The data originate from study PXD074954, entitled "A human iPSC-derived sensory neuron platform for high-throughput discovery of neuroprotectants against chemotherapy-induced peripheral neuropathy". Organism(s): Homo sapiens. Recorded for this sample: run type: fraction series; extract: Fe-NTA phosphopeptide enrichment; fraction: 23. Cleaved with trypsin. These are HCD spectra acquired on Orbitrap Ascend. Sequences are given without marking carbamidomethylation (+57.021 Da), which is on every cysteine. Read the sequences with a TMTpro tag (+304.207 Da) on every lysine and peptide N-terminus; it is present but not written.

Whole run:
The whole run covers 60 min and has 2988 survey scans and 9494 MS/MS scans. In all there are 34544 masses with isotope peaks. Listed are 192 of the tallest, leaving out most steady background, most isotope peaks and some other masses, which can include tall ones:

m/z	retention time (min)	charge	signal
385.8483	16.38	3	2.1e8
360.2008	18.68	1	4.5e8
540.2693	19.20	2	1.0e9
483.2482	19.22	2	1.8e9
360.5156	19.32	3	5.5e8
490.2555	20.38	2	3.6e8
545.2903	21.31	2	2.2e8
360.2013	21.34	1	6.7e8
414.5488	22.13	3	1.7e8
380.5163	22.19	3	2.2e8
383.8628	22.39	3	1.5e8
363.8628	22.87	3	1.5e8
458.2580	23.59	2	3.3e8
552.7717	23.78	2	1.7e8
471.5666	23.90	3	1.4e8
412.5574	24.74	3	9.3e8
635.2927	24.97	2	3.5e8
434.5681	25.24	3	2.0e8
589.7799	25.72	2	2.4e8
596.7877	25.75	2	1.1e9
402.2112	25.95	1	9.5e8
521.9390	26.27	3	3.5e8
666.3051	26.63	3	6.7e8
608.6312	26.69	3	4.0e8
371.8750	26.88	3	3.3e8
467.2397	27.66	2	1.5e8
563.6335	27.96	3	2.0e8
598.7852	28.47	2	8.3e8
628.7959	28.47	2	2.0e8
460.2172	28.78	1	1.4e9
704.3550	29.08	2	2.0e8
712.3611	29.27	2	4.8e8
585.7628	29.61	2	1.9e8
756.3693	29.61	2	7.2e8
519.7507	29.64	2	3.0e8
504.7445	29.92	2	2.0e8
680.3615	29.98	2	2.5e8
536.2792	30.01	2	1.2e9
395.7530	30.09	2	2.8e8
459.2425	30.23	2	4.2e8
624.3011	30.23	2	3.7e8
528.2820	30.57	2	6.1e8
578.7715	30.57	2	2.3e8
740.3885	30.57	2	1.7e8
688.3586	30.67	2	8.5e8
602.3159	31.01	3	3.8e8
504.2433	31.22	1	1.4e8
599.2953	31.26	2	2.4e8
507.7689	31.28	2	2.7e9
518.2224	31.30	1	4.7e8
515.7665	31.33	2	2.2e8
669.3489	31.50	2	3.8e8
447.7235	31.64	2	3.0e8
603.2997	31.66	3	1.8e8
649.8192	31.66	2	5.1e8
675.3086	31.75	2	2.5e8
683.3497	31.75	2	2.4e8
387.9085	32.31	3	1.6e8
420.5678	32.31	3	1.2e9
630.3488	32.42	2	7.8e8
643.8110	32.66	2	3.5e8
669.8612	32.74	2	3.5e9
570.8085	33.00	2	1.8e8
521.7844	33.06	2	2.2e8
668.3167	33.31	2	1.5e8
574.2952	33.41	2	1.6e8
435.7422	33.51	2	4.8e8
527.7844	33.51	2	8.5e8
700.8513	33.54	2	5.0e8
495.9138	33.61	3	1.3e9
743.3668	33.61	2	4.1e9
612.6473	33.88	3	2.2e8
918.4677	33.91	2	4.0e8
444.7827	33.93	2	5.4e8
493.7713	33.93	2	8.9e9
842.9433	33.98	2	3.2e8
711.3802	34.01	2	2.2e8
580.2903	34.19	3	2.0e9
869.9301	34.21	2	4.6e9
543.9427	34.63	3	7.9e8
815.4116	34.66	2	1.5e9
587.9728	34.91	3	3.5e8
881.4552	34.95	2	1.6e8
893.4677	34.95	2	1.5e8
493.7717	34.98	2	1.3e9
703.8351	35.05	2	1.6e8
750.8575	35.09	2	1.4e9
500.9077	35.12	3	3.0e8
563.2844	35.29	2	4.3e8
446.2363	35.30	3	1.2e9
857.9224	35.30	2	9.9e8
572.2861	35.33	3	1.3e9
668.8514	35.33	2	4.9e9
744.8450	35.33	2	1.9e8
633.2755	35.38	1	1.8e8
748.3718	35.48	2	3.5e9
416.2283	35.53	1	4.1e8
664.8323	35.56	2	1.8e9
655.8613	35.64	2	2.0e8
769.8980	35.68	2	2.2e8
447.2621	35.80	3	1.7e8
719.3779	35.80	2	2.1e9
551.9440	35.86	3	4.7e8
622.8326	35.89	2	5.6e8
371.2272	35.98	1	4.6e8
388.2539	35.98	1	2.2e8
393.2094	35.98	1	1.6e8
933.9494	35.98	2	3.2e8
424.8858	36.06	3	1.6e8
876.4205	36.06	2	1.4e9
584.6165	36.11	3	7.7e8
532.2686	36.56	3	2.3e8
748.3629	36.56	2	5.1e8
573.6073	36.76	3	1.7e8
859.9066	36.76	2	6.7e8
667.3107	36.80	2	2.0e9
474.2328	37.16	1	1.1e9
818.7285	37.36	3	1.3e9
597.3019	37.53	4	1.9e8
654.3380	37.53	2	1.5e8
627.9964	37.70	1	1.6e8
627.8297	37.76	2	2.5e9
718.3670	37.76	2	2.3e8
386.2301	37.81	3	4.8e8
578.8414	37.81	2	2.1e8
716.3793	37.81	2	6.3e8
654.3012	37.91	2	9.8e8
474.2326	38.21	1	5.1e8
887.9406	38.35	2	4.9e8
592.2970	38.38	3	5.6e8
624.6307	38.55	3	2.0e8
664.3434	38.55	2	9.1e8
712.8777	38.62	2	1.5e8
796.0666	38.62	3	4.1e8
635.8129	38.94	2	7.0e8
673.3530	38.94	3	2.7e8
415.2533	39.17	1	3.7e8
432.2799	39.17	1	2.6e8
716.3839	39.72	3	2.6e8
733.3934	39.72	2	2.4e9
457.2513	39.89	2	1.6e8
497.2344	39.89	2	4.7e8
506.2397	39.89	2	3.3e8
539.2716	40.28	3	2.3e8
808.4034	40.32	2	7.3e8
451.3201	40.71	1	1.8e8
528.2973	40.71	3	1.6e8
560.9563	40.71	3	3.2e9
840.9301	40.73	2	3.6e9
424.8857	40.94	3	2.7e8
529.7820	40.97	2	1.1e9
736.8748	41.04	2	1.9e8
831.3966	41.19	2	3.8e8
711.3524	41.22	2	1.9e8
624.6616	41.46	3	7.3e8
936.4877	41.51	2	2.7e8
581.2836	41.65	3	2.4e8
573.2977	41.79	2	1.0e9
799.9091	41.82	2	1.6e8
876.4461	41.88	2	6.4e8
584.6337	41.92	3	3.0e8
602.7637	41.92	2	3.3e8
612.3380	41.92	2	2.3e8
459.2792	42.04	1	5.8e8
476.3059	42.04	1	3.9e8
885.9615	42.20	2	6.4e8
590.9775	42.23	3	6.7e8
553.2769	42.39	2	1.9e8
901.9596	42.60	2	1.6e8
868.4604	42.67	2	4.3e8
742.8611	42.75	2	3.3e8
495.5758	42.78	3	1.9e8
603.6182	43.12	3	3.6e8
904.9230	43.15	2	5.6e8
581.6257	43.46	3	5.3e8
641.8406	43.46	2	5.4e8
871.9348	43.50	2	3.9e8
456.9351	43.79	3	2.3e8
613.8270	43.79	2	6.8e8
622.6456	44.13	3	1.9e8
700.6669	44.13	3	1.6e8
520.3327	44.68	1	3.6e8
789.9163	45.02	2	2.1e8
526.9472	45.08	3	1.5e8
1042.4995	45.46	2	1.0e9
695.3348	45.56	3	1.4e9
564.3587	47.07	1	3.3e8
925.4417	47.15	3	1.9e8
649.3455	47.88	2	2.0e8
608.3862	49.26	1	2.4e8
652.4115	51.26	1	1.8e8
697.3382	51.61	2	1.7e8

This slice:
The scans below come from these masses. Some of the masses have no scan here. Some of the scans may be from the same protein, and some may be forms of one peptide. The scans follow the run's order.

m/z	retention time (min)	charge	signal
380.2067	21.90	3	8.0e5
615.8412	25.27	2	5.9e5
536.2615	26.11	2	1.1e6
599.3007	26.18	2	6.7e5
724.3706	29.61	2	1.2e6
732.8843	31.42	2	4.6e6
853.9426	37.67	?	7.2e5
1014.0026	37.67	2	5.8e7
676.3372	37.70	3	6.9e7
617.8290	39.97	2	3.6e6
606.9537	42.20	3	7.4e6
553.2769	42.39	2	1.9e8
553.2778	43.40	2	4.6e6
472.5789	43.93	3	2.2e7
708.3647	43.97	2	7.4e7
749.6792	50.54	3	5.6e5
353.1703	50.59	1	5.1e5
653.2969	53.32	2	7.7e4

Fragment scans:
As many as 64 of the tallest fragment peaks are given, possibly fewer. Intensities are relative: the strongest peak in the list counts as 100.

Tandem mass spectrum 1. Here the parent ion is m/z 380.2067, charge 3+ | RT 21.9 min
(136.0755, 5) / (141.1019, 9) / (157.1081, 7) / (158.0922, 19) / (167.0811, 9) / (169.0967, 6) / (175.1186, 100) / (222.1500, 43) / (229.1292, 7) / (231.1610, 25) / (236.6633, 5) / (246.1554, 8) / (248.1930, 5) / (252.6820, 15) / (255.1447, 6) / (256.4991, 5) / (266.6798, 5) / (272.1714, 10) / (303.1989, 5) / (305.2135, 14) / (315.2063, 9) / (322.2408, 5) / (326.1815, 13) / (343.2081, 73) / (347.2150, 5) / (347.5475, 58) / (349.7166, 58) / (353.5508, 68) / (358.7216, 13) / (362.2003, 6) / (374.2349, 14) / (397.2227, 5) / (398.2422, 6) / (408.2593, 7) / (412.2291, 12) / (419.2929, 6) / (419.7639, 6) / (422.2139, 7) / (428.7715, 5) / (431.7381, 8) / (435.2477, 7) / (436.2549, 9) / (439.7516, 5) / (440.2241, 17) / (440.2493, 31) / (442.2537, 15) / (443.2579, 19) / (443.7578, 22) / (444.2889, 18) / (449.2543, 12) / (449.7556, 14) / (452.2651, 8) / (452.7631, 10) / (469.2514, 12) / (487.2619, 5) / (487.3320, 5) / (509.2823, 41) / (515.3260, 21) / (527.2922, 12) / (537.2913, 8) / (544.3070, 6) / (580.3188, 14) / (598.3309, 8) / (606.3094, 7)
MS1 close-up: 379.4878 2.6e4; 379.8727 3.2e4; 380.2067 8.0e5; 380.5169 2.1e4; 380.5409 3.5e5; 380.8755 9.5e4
Fragment ions:
mz,ion
175.1186,y1
343.2081,y3
349.7166,b4-H3PO4^2
347.5475,parent-H3PO4^3
509.2823,y5-H3PO4
515.3260,b2-NH3
158.0922,y1-NH3
305.2135,intact tag
326.1815,y3-NH3
412.2291,y4-H3PO4
315.2063,b3^2
141.1019,PA-CO internal
246.1554,y2
157.1081,y1-H2O
229.1292,y2-NH3
255.1447,y5-H3PO4^2
169.0967,PA internal
398.2422,b5-H3PO4^2
266.6798,b2^2
Interpretation: ARPS(ph)PAR - strong, 95%
Source protein: Glutamate receptor ionotropic, kainate 4 (GRIK4, Q16099)

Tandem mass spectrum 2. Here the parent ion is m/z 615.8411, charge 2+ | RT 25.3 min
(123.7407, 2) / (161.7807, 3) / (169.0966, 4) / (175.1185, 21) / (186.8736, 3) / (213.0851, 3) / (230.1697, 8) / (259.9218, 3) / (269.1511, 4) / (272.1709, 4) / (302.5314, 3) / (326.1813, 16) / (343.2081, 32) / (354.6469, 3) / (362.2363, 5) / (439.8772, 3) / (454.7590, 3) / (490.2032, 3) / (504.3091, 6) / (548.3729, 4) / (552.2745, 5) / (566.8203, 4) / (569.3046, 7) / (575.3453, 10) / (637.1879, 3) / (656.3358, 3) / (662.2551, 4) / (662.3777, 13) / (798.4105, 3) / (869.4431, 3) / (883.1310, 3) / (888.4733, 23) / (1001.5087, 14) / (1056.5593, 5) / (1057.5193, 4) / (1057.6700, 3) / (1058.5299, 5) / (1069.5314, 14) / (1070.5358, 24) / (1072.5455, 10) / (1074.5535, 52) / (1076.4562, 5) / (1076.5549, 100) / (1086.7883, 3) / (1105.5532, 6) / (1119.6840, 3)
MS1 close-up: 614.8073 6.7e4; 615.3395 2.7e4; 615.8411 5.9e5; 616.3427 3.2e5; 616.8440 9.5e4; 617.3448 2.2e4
Fragment ions:
mz,ion
343.2081,y3
888.4733,b7
175.1185,y1
326.1813,y3-NH3
662.3777,b5
575.3453,b4
569.3046,y5
504.3091,b3
552.2745,y5-NH3
1056.5593,b9
362.2363,b1
798.4105,y8
869.4431,y9
656.3358,y6
Interpretation: GAAASPEPAR - very strong, 99%
Source protein: Matrix-remodeling-associated protein 7 (MXRA7, P84157)

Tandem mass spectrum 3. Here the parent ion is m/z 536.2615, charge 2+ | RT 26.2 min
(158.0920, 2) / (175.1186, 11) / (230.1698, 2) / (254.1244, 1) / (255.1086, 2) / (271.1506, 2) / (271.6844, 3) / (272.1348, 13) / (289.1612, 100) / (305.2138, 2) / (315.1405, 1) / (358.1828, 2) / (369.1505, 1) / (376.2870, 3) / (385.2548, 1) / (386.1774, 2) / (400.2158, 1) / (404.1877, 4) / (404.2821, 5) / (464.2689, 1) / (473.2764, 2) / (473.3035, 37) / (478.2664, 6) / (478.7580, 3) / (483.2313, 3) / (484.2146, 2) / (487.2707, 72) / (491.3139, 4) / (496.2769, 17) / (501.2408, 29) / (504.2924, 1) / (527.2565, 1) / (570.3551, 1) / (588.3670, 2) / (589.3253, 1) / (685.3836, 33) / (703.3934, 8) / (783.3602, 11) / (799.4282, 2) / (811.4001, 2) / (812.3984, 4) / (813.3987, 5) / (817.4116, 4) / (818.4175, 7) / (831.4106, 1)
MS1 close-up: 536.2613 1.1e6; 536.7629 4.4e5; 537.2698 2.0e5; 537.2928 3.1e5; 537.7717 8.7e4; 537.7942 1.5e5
Fragment ions: none made
Interpretation: no peptide assigned

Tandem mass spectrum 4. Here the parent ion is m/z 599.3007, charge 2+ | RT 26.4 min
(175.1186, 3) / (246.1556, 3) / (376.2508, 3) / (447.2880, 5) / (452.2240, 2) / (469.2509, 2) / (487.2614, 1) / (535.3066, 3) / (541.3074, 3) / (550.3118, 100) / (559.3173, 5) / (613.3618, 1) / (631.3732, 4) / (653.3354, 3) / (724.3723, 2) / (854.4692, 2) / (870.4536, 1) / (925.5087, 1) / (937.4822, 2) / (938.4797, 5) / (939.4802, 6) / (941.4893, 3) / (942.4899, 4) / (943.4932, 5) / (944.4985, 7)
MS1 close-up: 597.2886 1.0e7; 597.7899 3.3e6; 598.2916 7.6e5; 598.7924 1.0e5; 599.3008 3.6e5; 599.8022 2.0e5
Fragment ions:
mz,ion
550.3118,parent-H3PO4^2
447.2880,b2
653.3354,y7-H3PO4
175.1186,y1
246.1556,y2
376.2508,b1
724.3723,y8-H3PO4
469.2509,y5-H2O
854.4692,b7-H3PO4
613.3618,b4-H3PO4
487.2614,y5
925.5087,b8-H3PO4
Interpretation: AAPS(ph)PGSAR - moderate, 70%; AAPSPGS(ph)AR - very weak, 30%
These differ only in where the modification sits.
Source protein: Cdc42 effector protein 4 (CDC42EP4, Q9H3Q1)

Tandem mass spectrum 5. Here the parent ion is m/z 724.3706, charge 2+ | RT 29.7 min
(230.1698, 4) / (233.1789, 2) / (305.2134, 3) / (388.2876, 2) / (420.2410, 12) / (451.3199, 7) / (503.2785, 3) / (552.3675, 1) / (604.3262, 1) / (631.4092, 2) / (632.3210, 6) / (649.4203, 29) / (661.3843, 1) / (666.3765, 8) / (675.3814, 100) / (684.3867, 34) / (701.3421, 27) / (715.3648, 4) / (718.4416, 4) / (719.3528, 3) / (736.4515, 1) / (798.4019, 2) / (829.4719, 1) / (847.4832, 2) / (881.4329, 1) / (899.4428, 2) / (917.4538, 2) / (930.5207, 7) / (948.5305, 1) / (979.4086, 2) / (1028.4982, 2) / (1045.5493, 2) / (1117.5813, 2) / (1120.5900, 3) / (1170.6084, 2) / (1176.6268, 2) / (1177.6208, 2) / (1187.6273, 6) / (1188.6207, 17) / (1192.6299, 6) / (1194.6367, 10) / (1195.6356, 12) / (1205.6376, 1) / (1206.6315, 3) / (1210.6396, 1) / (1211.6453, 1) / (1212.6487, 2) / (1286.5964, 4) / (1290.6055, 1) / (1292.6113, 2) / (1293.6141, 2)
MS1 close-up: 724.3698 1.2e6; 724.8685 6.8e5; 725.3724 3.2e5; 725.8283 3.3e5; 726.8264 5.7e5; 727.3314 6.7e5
Fragment ions:
mz,ion
675.3814,parent-H3PO4^2
649.4203,y3
701.3421,b4-H3PO4
420.2410,b1
451.3199,y1
930.5207,y6-H3PO4
632.3210,b3
718.4416,y4-H3PO4
715.3648,parent-H2O^2
305.2134,intact tag
1028.4982,y6
899.4428,b6-H3PO4
979.4086,b6-H2O
631.4092,y3-H2O
798.4019,b5-H3PO4
552.3675,y2
604.3262,a3
Interpretation: DPDS(ph)PTK - moderate, 70%; none of these - very weak, 30%

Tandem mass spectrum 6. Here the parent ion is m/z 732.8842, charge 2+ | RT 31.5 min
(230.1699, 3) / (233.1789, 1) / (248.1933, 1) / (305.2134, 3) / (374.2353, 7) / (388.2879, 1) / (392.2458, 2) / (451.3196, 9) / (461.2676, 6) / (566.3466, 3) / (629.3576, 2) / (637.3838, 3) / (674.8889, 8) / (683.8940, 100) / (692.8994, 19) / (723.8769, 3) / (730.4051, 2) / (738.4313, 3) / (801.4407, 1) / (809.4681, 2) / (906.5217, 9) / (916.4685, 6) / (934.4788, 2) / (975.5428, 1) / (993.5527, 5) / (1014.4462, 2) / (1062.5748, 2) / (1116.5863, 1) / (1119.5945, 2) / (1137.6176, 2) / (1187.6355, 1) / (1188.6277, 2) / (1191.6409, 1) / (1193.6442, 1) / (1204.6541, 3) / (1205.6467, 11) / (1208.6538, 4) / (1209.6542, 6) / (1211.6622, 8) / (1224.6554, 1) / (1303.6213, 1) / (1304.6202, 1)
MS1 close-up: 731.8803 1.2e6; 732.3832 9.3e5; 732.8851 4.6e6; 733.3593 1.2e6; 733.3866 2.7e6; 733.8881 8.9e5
Fragment ions:
mz,ion
683.8940,parent-H3PO4^2
906.5217,y6
451.3196,y1
916.4685,b7-H3PO4
461.2676,b2-H3PO4
993.5527,y7
637.3838,y3
566.3466,y2
738.4313,y4
305.2134,intact tag
723.8769,parent-H2O^2
809.4681,y5
730.4051,b5-H3PO4
1014.4462,b7
629.3576,b4-H3PO4
801.4407,b6-H3PO4
975.5428,y7-H2O
Interpretation: S(ph)SPATADK - weak, 60%; SS(ph)PATADK - weak, 40%
These differ only in where the modification sits.
Source protein: Protein Shroom3 (SHROOM3, Q8TF72)

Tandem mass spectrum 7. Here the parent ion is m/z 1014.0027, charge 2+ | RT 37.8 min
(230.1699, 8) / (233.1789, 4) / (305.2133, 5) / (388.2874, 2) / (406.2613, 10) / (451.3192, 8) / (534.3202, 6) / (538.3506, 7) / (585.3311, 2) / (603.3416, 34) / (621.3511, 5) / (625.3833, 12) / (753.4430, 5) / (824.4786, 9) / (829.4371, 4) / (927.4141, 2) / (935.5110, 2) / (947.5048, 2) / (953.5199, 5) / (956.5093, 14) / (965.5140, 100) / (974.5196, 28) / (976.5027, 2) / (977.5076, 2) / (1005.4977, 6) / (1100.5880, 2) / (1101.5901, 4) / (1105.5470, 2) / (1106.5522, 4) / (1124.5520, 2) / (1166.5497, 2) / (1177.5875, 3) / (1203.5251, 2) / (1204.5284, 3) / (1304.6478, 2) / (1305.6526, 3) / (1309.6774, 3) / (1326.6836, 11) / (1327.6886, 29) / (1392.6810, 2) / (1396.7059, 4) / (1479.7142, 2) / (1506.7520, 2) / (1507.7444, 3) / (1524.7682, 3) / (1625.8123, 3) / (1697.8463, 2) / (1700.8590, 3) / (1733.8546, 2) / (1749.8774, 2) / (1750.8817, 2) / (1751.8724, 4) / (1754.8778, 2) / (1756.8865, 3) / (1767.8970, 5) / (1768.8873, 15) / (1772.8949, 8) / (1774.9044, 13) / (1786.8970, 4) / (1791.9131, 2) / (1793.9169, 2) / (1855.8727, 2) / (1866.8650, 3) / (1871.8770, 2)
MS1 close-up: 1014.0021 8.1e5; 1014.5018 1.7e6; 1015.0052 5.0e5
Fragment ions:
mz,ion
603.3416,b3-H3PO4
625.3833,y3
1326.6836,y9
406.2613,b1
824.4786,y5
451.3192,y1
538.3506,y2
534.3202,b2
753.4430,y4
953.5199,y6
305.2133,intact tag
829.4371,b5-H3PO4
1204.5284,b7 13C
1100.5880,y7
1105.5470,b7-H3PO4
977.5076,b6-H3PO4 13C
1203.5251,b7
935.5110,y6-H2O
927.4141,b5
976.5027,b6-H3PO4
1304.6478,b9-H3PO4
Interpretation: TQS(ph)PEFEAQSSK - very strong, 99%
Source protein: Zinc finger protein 768 (ZNF768, Q9H5H4)

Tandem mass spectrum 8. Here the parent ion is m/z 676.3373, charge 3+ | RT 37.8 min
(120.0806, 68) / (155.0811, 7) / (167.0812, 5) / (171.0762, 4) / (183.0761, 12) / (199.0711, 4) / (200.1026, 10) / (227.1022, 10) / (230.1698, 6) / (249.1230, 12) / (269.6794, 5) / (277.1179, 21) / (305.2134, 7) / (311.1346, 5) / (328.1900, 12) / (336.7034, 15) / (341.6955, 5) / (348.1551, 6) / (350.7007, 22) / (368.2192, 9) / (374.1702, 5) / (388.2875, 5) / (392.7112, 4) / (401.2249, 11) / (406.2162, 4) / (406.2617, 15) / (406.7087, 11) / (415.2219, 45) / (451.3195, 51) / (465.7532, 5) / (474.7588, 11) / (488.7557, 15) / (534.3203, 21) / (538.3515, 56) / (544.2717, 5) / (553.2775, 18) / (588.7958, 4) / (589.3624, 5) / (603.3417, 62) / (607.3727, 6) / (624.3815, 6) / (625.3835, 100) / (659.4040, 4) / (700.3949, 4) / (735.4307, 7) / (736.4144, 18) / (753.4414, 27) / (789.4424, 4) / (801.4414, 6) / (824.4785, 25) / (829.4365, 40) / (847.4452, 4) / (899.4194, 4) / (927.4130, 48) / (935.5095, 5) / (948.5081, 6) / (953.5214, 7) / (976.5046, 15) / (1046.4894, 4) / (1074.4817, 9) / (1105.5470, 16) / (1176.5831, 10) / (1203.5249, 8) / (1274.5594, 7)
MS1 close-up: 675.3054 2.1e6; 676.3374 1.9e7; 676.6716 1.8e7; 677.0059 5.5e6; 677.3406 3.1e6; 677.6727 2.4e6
Same neutral mass as scan 7, in a different charge state and at about the same time. The peaks in common include that scan's b5, b7, y1, y2, y3, y4, y5 and y6.
Fragment ions:
mz,ion
625.3835,y3
120.0806,imm F
603.3417,b3-H3PO4
538.3515,y2
451.3195,y1
927.4130,b5
829.4365,b5-H3PO4
753.4414,y4
824.4785,y5
277.1179,EF internal
534.3203,b2
736.4144,y4-NH3
1105.5470,b7-H3PO4
406.2617,b1
976.5046,b6-H3PO4
249.1230,EF-CO internal
200.1026,AQ internal
227.1022,PE internal
1176.5831,b8-H3PO4
1074.4817,b6
368.2192,y4-H2O^2
1203.5249,b7
953.5214,y6
305.2134,intact tag
1274.5594,b8
735.4307,y4-H2O
607.3727,y3-H2O
348.1551,FEA internal
935.5095,y6-H2O
374.1702,PEF internal
269.6794,y2^2
1046.4894,a6
899.4194,a5
700.3949,b4-H3PO4
Interpretation: TQS(ph)PEFEAQSSK - very strong, 99%
Source protein: Zinc finger protein 768 (ZNF768, Q9H5H4)

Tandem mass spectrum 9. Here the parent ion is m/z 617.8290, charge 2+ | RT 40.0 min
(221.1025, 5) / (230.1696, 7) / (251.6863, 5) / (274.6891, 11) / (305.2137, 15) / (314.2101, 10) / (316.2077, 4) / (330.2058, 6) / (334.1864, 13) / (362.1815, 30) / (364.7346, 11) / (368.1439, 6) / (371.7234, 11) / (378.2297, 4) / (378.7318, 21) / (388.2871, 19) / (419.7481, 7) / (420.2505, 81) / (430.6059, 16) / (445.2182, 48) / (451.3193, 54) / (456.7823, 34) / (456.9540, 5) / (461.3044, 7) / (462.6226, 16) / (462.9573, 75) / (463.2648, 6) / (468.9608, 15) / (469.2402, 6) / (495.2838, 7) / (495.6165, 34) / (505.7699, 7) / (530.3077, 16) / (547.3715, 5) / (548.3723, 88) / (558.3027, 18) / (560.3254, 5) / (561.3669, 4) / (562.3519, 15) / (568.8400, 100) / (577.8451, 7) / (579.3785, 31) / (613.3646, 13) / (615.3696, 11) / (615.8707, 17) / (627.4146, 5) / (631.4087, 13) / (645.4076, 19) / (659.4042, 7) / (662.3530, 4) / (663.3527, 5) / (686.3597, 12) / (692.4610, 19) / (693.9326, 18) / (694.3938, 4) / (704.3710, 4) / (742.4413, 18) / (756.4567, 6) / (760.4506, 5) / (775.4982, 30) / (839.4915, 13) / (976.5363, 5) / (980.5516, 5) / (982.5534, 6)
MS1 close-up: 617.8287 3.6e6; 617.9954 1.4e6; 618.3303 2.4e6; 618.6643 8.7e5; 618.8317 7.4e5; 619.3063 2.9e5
Fragment ions: none made
Interpretation: none found

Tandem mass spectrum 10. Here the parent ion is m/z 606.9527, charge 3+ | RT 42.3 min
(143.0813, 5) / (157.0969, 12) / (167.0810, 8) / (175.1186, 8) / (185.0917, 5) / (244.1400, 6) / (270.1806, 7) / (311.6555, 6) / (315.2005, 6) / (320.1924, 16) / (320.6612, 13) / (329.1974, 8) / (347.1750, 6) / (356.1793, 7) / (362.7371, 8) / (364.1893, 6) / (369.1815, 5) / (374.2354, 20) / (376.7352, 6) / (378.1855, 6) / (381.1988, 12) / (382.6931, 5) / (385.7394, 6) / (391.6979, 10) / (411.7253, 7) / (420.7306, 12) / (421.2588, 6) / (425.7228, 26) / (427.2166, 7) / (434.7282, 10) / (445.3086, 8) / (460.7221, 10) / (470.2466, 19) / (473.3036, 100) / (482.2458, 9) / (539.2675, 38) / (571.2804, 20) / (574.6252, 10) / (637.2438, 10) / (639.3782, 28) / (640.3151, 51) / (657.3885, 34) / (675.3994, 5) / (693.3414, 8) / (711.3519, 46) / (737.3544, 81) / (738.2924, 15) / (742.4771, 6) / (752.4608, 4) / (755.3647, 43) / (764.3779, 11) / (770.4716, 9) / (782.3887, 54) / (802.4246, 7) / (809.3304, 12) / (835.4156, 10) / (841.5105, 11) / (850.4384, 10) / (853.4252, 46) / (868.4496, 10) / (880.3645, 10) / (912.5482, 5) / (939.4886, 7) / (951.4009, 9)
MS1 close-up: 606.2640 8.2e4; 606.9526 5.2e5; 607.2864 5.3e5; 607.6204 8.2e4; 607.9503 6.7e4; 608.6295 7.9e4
Fragment ions:
mz,ion
473.3036,b2-H3PO4
737.3544,b4-H2O
782.3887,y8-H3PO4
640.3151,y6-H3PO4
711.3519,y7-H3PO4
853.4252,y9-H3PO4
755.3647,b4
539.2675,y5-H3PO4
657.3885,b4-H3PO4
571.2804,b2
738.2924,y6
320.6612,y6-H3PO4^2
157.0969,PS-CO internal
809.3304,y7
381.1988,y3-H3PO4
841.5105,b6-H3PO4
868.4496,b5
880.3645,y8
637.2438,y5
391.6979,y8-H3PO4^2
850.4384,b5-H2O
482.2458,y4-H3PO4
770.4716,b5-H3PO4
951.4009,y9
167.0810,PS-H2O internal
175.1186,y1
356.1793,y7-H3PO4^2
939.4886,b6
427.2166,y9-H3PO4^2
244.1400,y2-H3PO4
912.5482,b7-H3PO4
185.0917,PS internal
143.0813,AA internal
Interpretation: S(ph)VPSIAAATGTHS(ph)R - very strong, 98%
Source protein: Angiomotin-like protein 1 (AMOTL1, Q8IY63)

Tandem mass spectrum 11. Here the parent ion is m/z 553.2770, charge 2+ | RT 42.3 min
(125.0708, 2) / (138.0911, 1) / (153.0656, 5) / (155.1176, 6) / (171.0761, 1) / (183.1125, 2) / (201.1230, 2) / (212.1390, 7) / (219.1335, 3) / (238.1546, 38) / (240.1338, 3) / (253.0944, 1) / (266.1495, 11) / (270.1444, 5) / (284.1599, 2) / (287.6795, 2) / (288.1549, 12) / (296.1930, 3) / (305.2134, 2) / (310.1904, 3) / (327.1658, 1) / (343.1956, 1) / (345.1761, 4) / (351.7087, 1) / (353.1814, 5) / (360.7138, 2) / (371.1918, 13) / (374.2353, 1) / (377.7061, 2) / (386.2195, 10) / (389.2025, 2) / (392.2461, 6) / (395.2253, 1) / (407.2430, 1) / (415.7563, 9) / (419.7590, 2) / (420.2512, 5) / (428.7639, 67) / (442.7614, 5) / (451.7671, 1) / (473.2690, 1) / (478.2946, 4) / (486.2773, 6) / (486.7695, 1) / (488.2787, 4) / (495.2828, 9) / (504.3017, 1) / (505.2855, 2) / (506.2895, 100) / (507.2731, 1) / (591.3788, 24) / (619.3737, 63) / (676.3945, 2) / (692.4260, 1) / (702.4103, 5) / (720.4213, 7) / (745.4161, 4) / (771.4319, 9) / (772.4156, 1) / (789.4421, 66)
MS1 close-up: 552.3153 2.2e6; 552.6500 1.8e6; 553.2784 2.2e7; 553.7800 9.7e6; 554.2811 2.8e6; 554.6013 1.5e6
Fragment ions:
mz,ion
506.2895,b2
789.4421,b5-H3PO4
619.3737,b3
591.3788,a3
288.1549,y3-H3PO4
720.4213,b4
392.2461,b1
702.4103,b4-H2O
488.2787,b2-H2O
478.2946,a2
219.1335,y2
201.1230,y2-H2O
389.2025,y4-H3PO4
305.2134,intact tag
692.4260,a4
Interpretation: SNITS(ph)LS - very strong, 99%
Source protein: Dihydropyrimidinase-related protein 3 (DPYSL3, Q14195) (or a close relative)

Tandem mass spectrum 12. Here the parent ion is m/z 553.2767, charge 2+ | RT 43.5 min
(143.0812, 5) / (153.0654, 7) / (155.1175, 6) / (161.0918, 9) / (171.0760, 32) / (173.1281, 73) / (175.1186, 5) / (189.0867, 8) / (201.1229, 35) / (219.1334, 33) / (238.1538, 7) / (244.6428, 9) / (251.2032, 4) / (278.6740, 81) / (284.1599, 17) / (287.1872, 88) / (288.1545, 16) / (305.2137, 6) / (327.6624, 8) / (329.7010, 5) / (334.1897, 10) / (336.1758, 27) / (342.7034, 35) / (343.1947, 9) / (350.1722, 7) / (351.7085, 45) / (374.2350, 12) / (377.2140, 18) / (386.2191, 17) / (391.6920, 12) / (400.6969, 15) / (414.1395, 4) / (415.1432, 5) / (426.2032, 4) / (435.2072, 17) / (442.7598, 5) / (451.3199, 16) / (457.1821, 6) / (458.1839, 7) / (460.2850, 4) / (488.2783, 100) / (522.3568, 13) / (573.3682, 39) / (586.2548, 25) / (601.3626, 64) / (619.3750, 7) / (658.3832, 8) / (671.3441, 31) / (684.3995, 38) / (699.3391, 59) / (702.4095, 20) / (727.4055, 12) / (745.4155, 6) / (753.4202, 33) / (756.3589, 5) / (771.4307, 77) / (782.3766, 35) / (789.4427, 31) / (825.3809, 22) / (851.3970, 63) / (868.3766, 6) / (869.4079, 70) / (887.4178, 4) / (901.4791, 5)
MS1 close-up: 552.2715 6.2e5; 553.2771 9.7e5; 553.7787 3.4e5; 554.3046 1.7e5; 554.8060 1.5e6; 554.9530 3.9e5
Fragment ions:
mz,ion
488.2783,b2-H3PO4
869.4079,b5-H2O
601.3626,b3-H3PO4
699.3391,b3
201.1229,y2-H2O
782.3766,b4-H2O
219.1334,y2
789.4427,b5-H3PO4
671.3441,a3
586.2548,b2
702.4095,b4-H3PO4
288.1545,y3-H2O
305.2137,intact tag
887.4178,b5
Interpretation: S(ph)NITSLS - very strong, 99%
Source protein: Dihydropyrimidinase-related protein 3 (DPYSL3, Q14195) (or a close relative)

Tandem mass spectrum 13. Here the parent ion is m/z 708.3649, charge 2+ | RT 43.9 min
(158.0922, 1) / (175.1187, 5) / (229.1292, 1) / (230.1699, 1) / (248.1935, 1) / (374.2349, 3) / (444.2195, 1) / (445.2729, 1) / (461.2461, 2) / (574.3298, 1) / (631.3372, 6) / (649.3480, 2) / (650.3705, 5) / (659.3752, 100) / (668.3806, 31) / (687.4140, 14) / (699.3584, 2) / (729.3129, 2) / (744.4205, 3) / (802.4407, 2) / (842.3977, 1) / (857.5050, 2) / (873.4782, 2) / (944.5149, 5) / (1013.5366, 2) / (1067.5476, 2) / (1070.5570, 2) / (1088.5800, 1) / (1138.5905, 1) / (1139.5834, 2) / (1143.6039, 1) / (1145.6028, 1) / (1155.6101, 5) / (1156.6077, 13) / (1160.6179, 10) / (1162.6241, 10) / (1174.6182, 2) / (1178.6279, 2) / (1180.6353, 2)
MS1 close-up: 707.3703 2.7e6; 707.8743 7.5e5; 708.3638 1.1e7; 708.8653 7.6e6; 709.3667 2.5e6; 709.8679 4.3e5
Fragment ions:
mz,ion
659.3752,parent-H3PO4^2
687.4140,y6
631.3372,b4-H3PO4
944.5149,y9
175.1187,y1
744.4205,b5-H3PO4
857.5050,b6-H3PO4
802.4407,y7
873.4782,y8
461.2461,y4
699.3584,parent-H2O^2
729.3129,b4
842.3977,b5
445.2729,b2-H3PO4
229.1292,y2-NH3
158.0922,y1-NH3
444.2195,a1
574.3298,y5
Interpretation: S(ph)AADLISQAR - very strong, 99%
Source protein: Dihydropyrimidinase-related protein 3 (DPYSL3, Q14195)

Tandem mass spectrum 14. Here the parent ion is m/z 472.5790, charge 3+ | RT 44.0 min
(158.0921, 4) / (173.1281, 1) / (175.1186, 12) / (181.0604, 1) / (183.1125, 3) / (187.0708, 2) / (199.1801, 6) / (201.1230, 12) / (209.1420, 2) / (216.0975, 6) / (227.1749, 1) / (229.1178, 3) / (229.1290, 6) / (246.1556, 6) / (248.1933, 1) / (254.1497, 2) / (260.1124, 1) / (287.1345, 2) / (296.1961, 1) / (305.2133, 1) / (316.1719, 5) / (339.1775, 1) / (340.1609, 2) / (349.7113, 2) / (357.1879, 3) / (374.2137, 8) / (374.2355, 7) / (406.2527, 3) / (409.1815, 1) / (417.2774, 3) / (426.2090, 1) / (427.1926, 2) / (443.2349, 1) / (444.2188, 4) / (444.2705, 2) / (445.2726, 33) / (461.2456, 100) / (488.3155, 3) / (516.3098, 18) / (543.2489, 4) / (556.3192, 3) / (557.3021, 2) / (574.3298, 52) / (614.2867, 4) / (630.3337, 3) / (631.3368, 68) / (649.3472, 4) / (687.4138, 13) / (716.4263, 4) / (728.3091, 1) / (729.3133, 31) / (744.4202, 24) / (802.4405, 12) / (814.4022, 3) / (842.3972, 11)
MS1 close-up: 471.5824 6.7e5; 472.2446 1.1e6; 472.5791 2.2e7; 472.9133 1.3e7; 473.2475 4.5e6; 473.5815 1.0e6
Same neutral mass as scan 13, at another charge and at about the same time. Recurring here: that scan's b4, b5, y1, y4, y5, y6 and y7.
Fragment ions:
mz,ion
461.2456,y4
631.3368,b4-H3PO4
574.3298,y5
445.2726,b2-H3PO4
729.3133,b4
744.4202,b5-H3PO4
516.3098,b3-H3PO4
687.4138,y6
802.4405,y7
175.1186,y1
201.1230,IS internal
842.3972,b5
374.2137,y3
216.0975,SQ internal
229.1290,y2-NH3
199.1801,LI-CO internal
246.1556,y2
614.2867,b3
444.2188,a1
158.0921,y1-NH3
543.2489,b2
183.1125,IS-H2O internal
556.3192,y5-H2O
814.4022,a5
229.1178,DL internal
357.1879,y3-NH3
287.1345,SQA internal
557.3021,y5-NH3
187.0708,AD internal
443.2349,y4-H2O
305.2133,intact tag
173.1281,IS-CO internal
227.1749,LI internal
Interpretation: S(ph)AADLISQAR - very strong, 99%
Source protein: Dihydropyrimidinase-related protein 3 (DPYSL3, Q14195)

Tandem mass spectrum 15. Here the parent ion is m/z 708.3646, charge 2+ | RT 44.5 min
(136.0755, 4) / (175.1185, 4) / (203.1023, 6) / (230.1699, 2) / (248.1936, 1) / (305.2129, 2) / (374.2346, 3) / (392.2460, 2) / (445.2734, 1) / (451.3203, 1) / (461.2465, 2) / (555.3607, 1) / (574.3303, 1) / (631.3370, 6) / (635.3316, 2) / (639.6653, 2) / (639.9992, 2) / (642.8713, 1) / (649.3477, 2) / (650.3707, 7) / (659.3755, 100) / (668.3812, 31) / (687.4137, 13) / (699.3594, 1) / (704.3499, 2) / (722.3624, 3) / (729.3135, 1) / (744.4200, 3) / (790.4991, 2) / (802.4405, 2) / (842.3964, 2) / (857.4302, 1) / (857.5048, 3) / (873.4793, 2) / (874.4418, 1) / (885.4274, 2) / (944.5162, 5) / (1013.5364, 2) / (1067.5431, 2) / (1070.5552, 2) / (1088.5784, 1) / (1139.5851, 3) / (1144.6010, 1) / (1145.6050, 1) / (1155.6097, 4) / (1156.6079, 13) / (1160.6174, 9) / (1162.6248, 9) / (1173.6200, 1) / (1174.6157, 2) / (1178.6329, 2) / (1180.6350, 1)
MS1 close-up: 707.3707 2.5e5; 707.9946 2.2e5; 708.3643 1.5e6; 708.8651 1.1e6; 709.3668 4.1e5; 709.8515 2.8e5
Same neutral mass as scan 14, in a different charge state. The peaks in common include scan 14's b4, b5, y1, y4, y5, y6 and y7.
Fragment ions:
mz,ion
659.3755,parent-H3PO4^2
687.4137,y6
631.3370,b4-H3PO4
944.5162,y9
175.1185,y1
857.5048,b6-H3PO4
744.4200,b5-H3PO4
873.4793,y8
305.2129,intact tag
461.2465,y4
842.3964,b5
802.4405,y7
699.3594,parent-H2O^2
574.3303,y5
445.2734,b2-H3PO4
729.3135,b4
Interpretation: S(ph)AADLISQAR - very strong, 99%
Source protein: Dihydropyrimidinase-related protein 3 (DPYSL3, Q14195)

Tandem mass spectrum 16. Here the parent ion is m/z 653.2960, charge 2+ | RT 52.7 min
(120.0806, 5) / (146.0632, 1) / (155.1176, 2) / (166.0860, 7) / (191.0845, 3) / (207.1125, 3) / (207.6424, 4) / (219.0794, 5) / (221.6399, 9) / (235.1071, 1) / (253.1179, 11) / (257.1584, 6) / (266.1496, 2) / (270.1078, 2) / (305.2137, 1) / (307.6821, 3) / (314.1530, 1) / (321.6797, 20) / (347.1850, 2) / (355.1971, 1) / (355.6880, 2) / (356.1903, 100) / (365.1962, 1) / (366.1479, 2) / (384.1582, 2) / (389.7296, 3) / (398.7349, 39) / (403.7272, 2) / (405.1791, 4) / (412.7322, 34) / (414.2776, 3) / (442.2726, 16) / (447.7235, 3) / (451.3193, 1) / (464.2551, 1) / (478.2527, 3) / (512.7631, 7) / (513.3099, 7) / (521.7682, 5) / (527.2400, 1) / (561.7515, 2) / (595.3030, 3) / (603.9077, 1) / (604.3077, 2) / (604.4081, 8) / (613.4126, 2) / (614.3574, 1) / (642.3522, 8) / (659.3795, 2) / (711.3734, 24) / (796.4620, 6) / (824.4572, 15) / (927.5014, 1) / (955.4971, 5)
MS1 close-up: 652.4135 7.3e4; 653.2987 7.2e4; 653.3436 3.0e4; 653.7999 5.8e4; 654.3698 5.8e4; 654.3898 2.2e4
Fragment ions:
mz,ion
356.1903,b4-H3PO4^2
412.7322,b5-H3PO4^2
711.3734,b4-H3PO4
442.2726,b1
824.4572,b5-H3PO4
253.1179,y2
642.3522,b3
166.0860,y1
513.3099,b2
219.0794,MS internal
955.4971,b6-H3PO4
521.7682,b7-H3PO4^2
120.0806,imm F
405.1791,b4^2
414.2776,a1
478.2527,b6-H3PO4^2
191.0845,MS-CO internal
604.3077,parent-H3PO4^2
561.7515,b7-H2O^2
384.1582,y3
366.1479,y3-H2O
235.1071,y2-H2O
305.2137,intact tag
614.3574,a3
527.2400,b6^2
Interpretation: HAES(ph)IMSF - very strong, 99%
Source protein: Cdc42 effector protein 4 (CDC42EP4, Q9H3Q1)

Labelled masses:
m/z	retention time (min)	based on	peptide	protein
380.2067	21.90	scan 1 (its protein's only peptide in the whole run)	ARPS(ph)PAR	GRIK4 (rests on one peptide)
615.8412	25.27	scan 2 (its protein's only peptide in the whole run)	GAAASPEPAR	MXRA7 (rests on one peptide)
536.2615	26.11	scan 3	no label	-
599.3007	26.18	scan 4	AAPS(ph)PGSAR (site uncertain)	CDC42EP4
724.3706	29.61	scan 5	DPDS(ph)PTK (uncertain)	-
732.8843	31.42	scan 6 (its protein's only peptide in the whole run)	S(ph)SPATADK (site uncertain)	SHROOM3 (rests on one peptide)
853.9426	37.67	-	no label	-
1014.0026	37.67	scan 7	TQS(ph)PEFEAQSSK	ZNF768
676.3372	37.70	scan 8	TQS(ph)PEFEAQSSK	ZNF768
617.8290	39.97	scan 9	no label	-
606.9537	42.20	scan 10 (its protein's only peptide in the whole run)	S(ph)VPSIAAATGTHS(ph)R	AMOTL1 (rests on one peptide)
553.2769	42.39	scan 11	SNITS(ph)LS	DPYSL3 (or a close relative)
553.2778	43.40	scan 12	S(ph)NITSLS	DPYSL3 (or a close relative)
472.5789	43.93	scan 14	S(ph)AADLISQAR	DPYSL3
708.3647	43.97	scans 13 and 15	S(ph)AADLISQAR	DPYSL3
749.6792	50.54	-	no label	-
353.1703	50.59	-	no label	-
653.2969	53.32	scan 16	HAES(ph)IMSF	CDC42EP4

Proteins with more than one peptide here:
- Scans 4 and 16: 2 peptides of Cdc42 effector protein 4 (CDC42EP4, Q9H3Q1). These scans cover residues 202-209 and 289-297 of its 356 residues.
- Scans 11, 12, 13, 14 and 15: 2 peptides of Dihydropyrimidinase-related protein 3 (DPYSL3, Q14195). These scans cover residues 259-268 and 564-570 of its 570 residues. 1 of the peptides could also come from a close relative.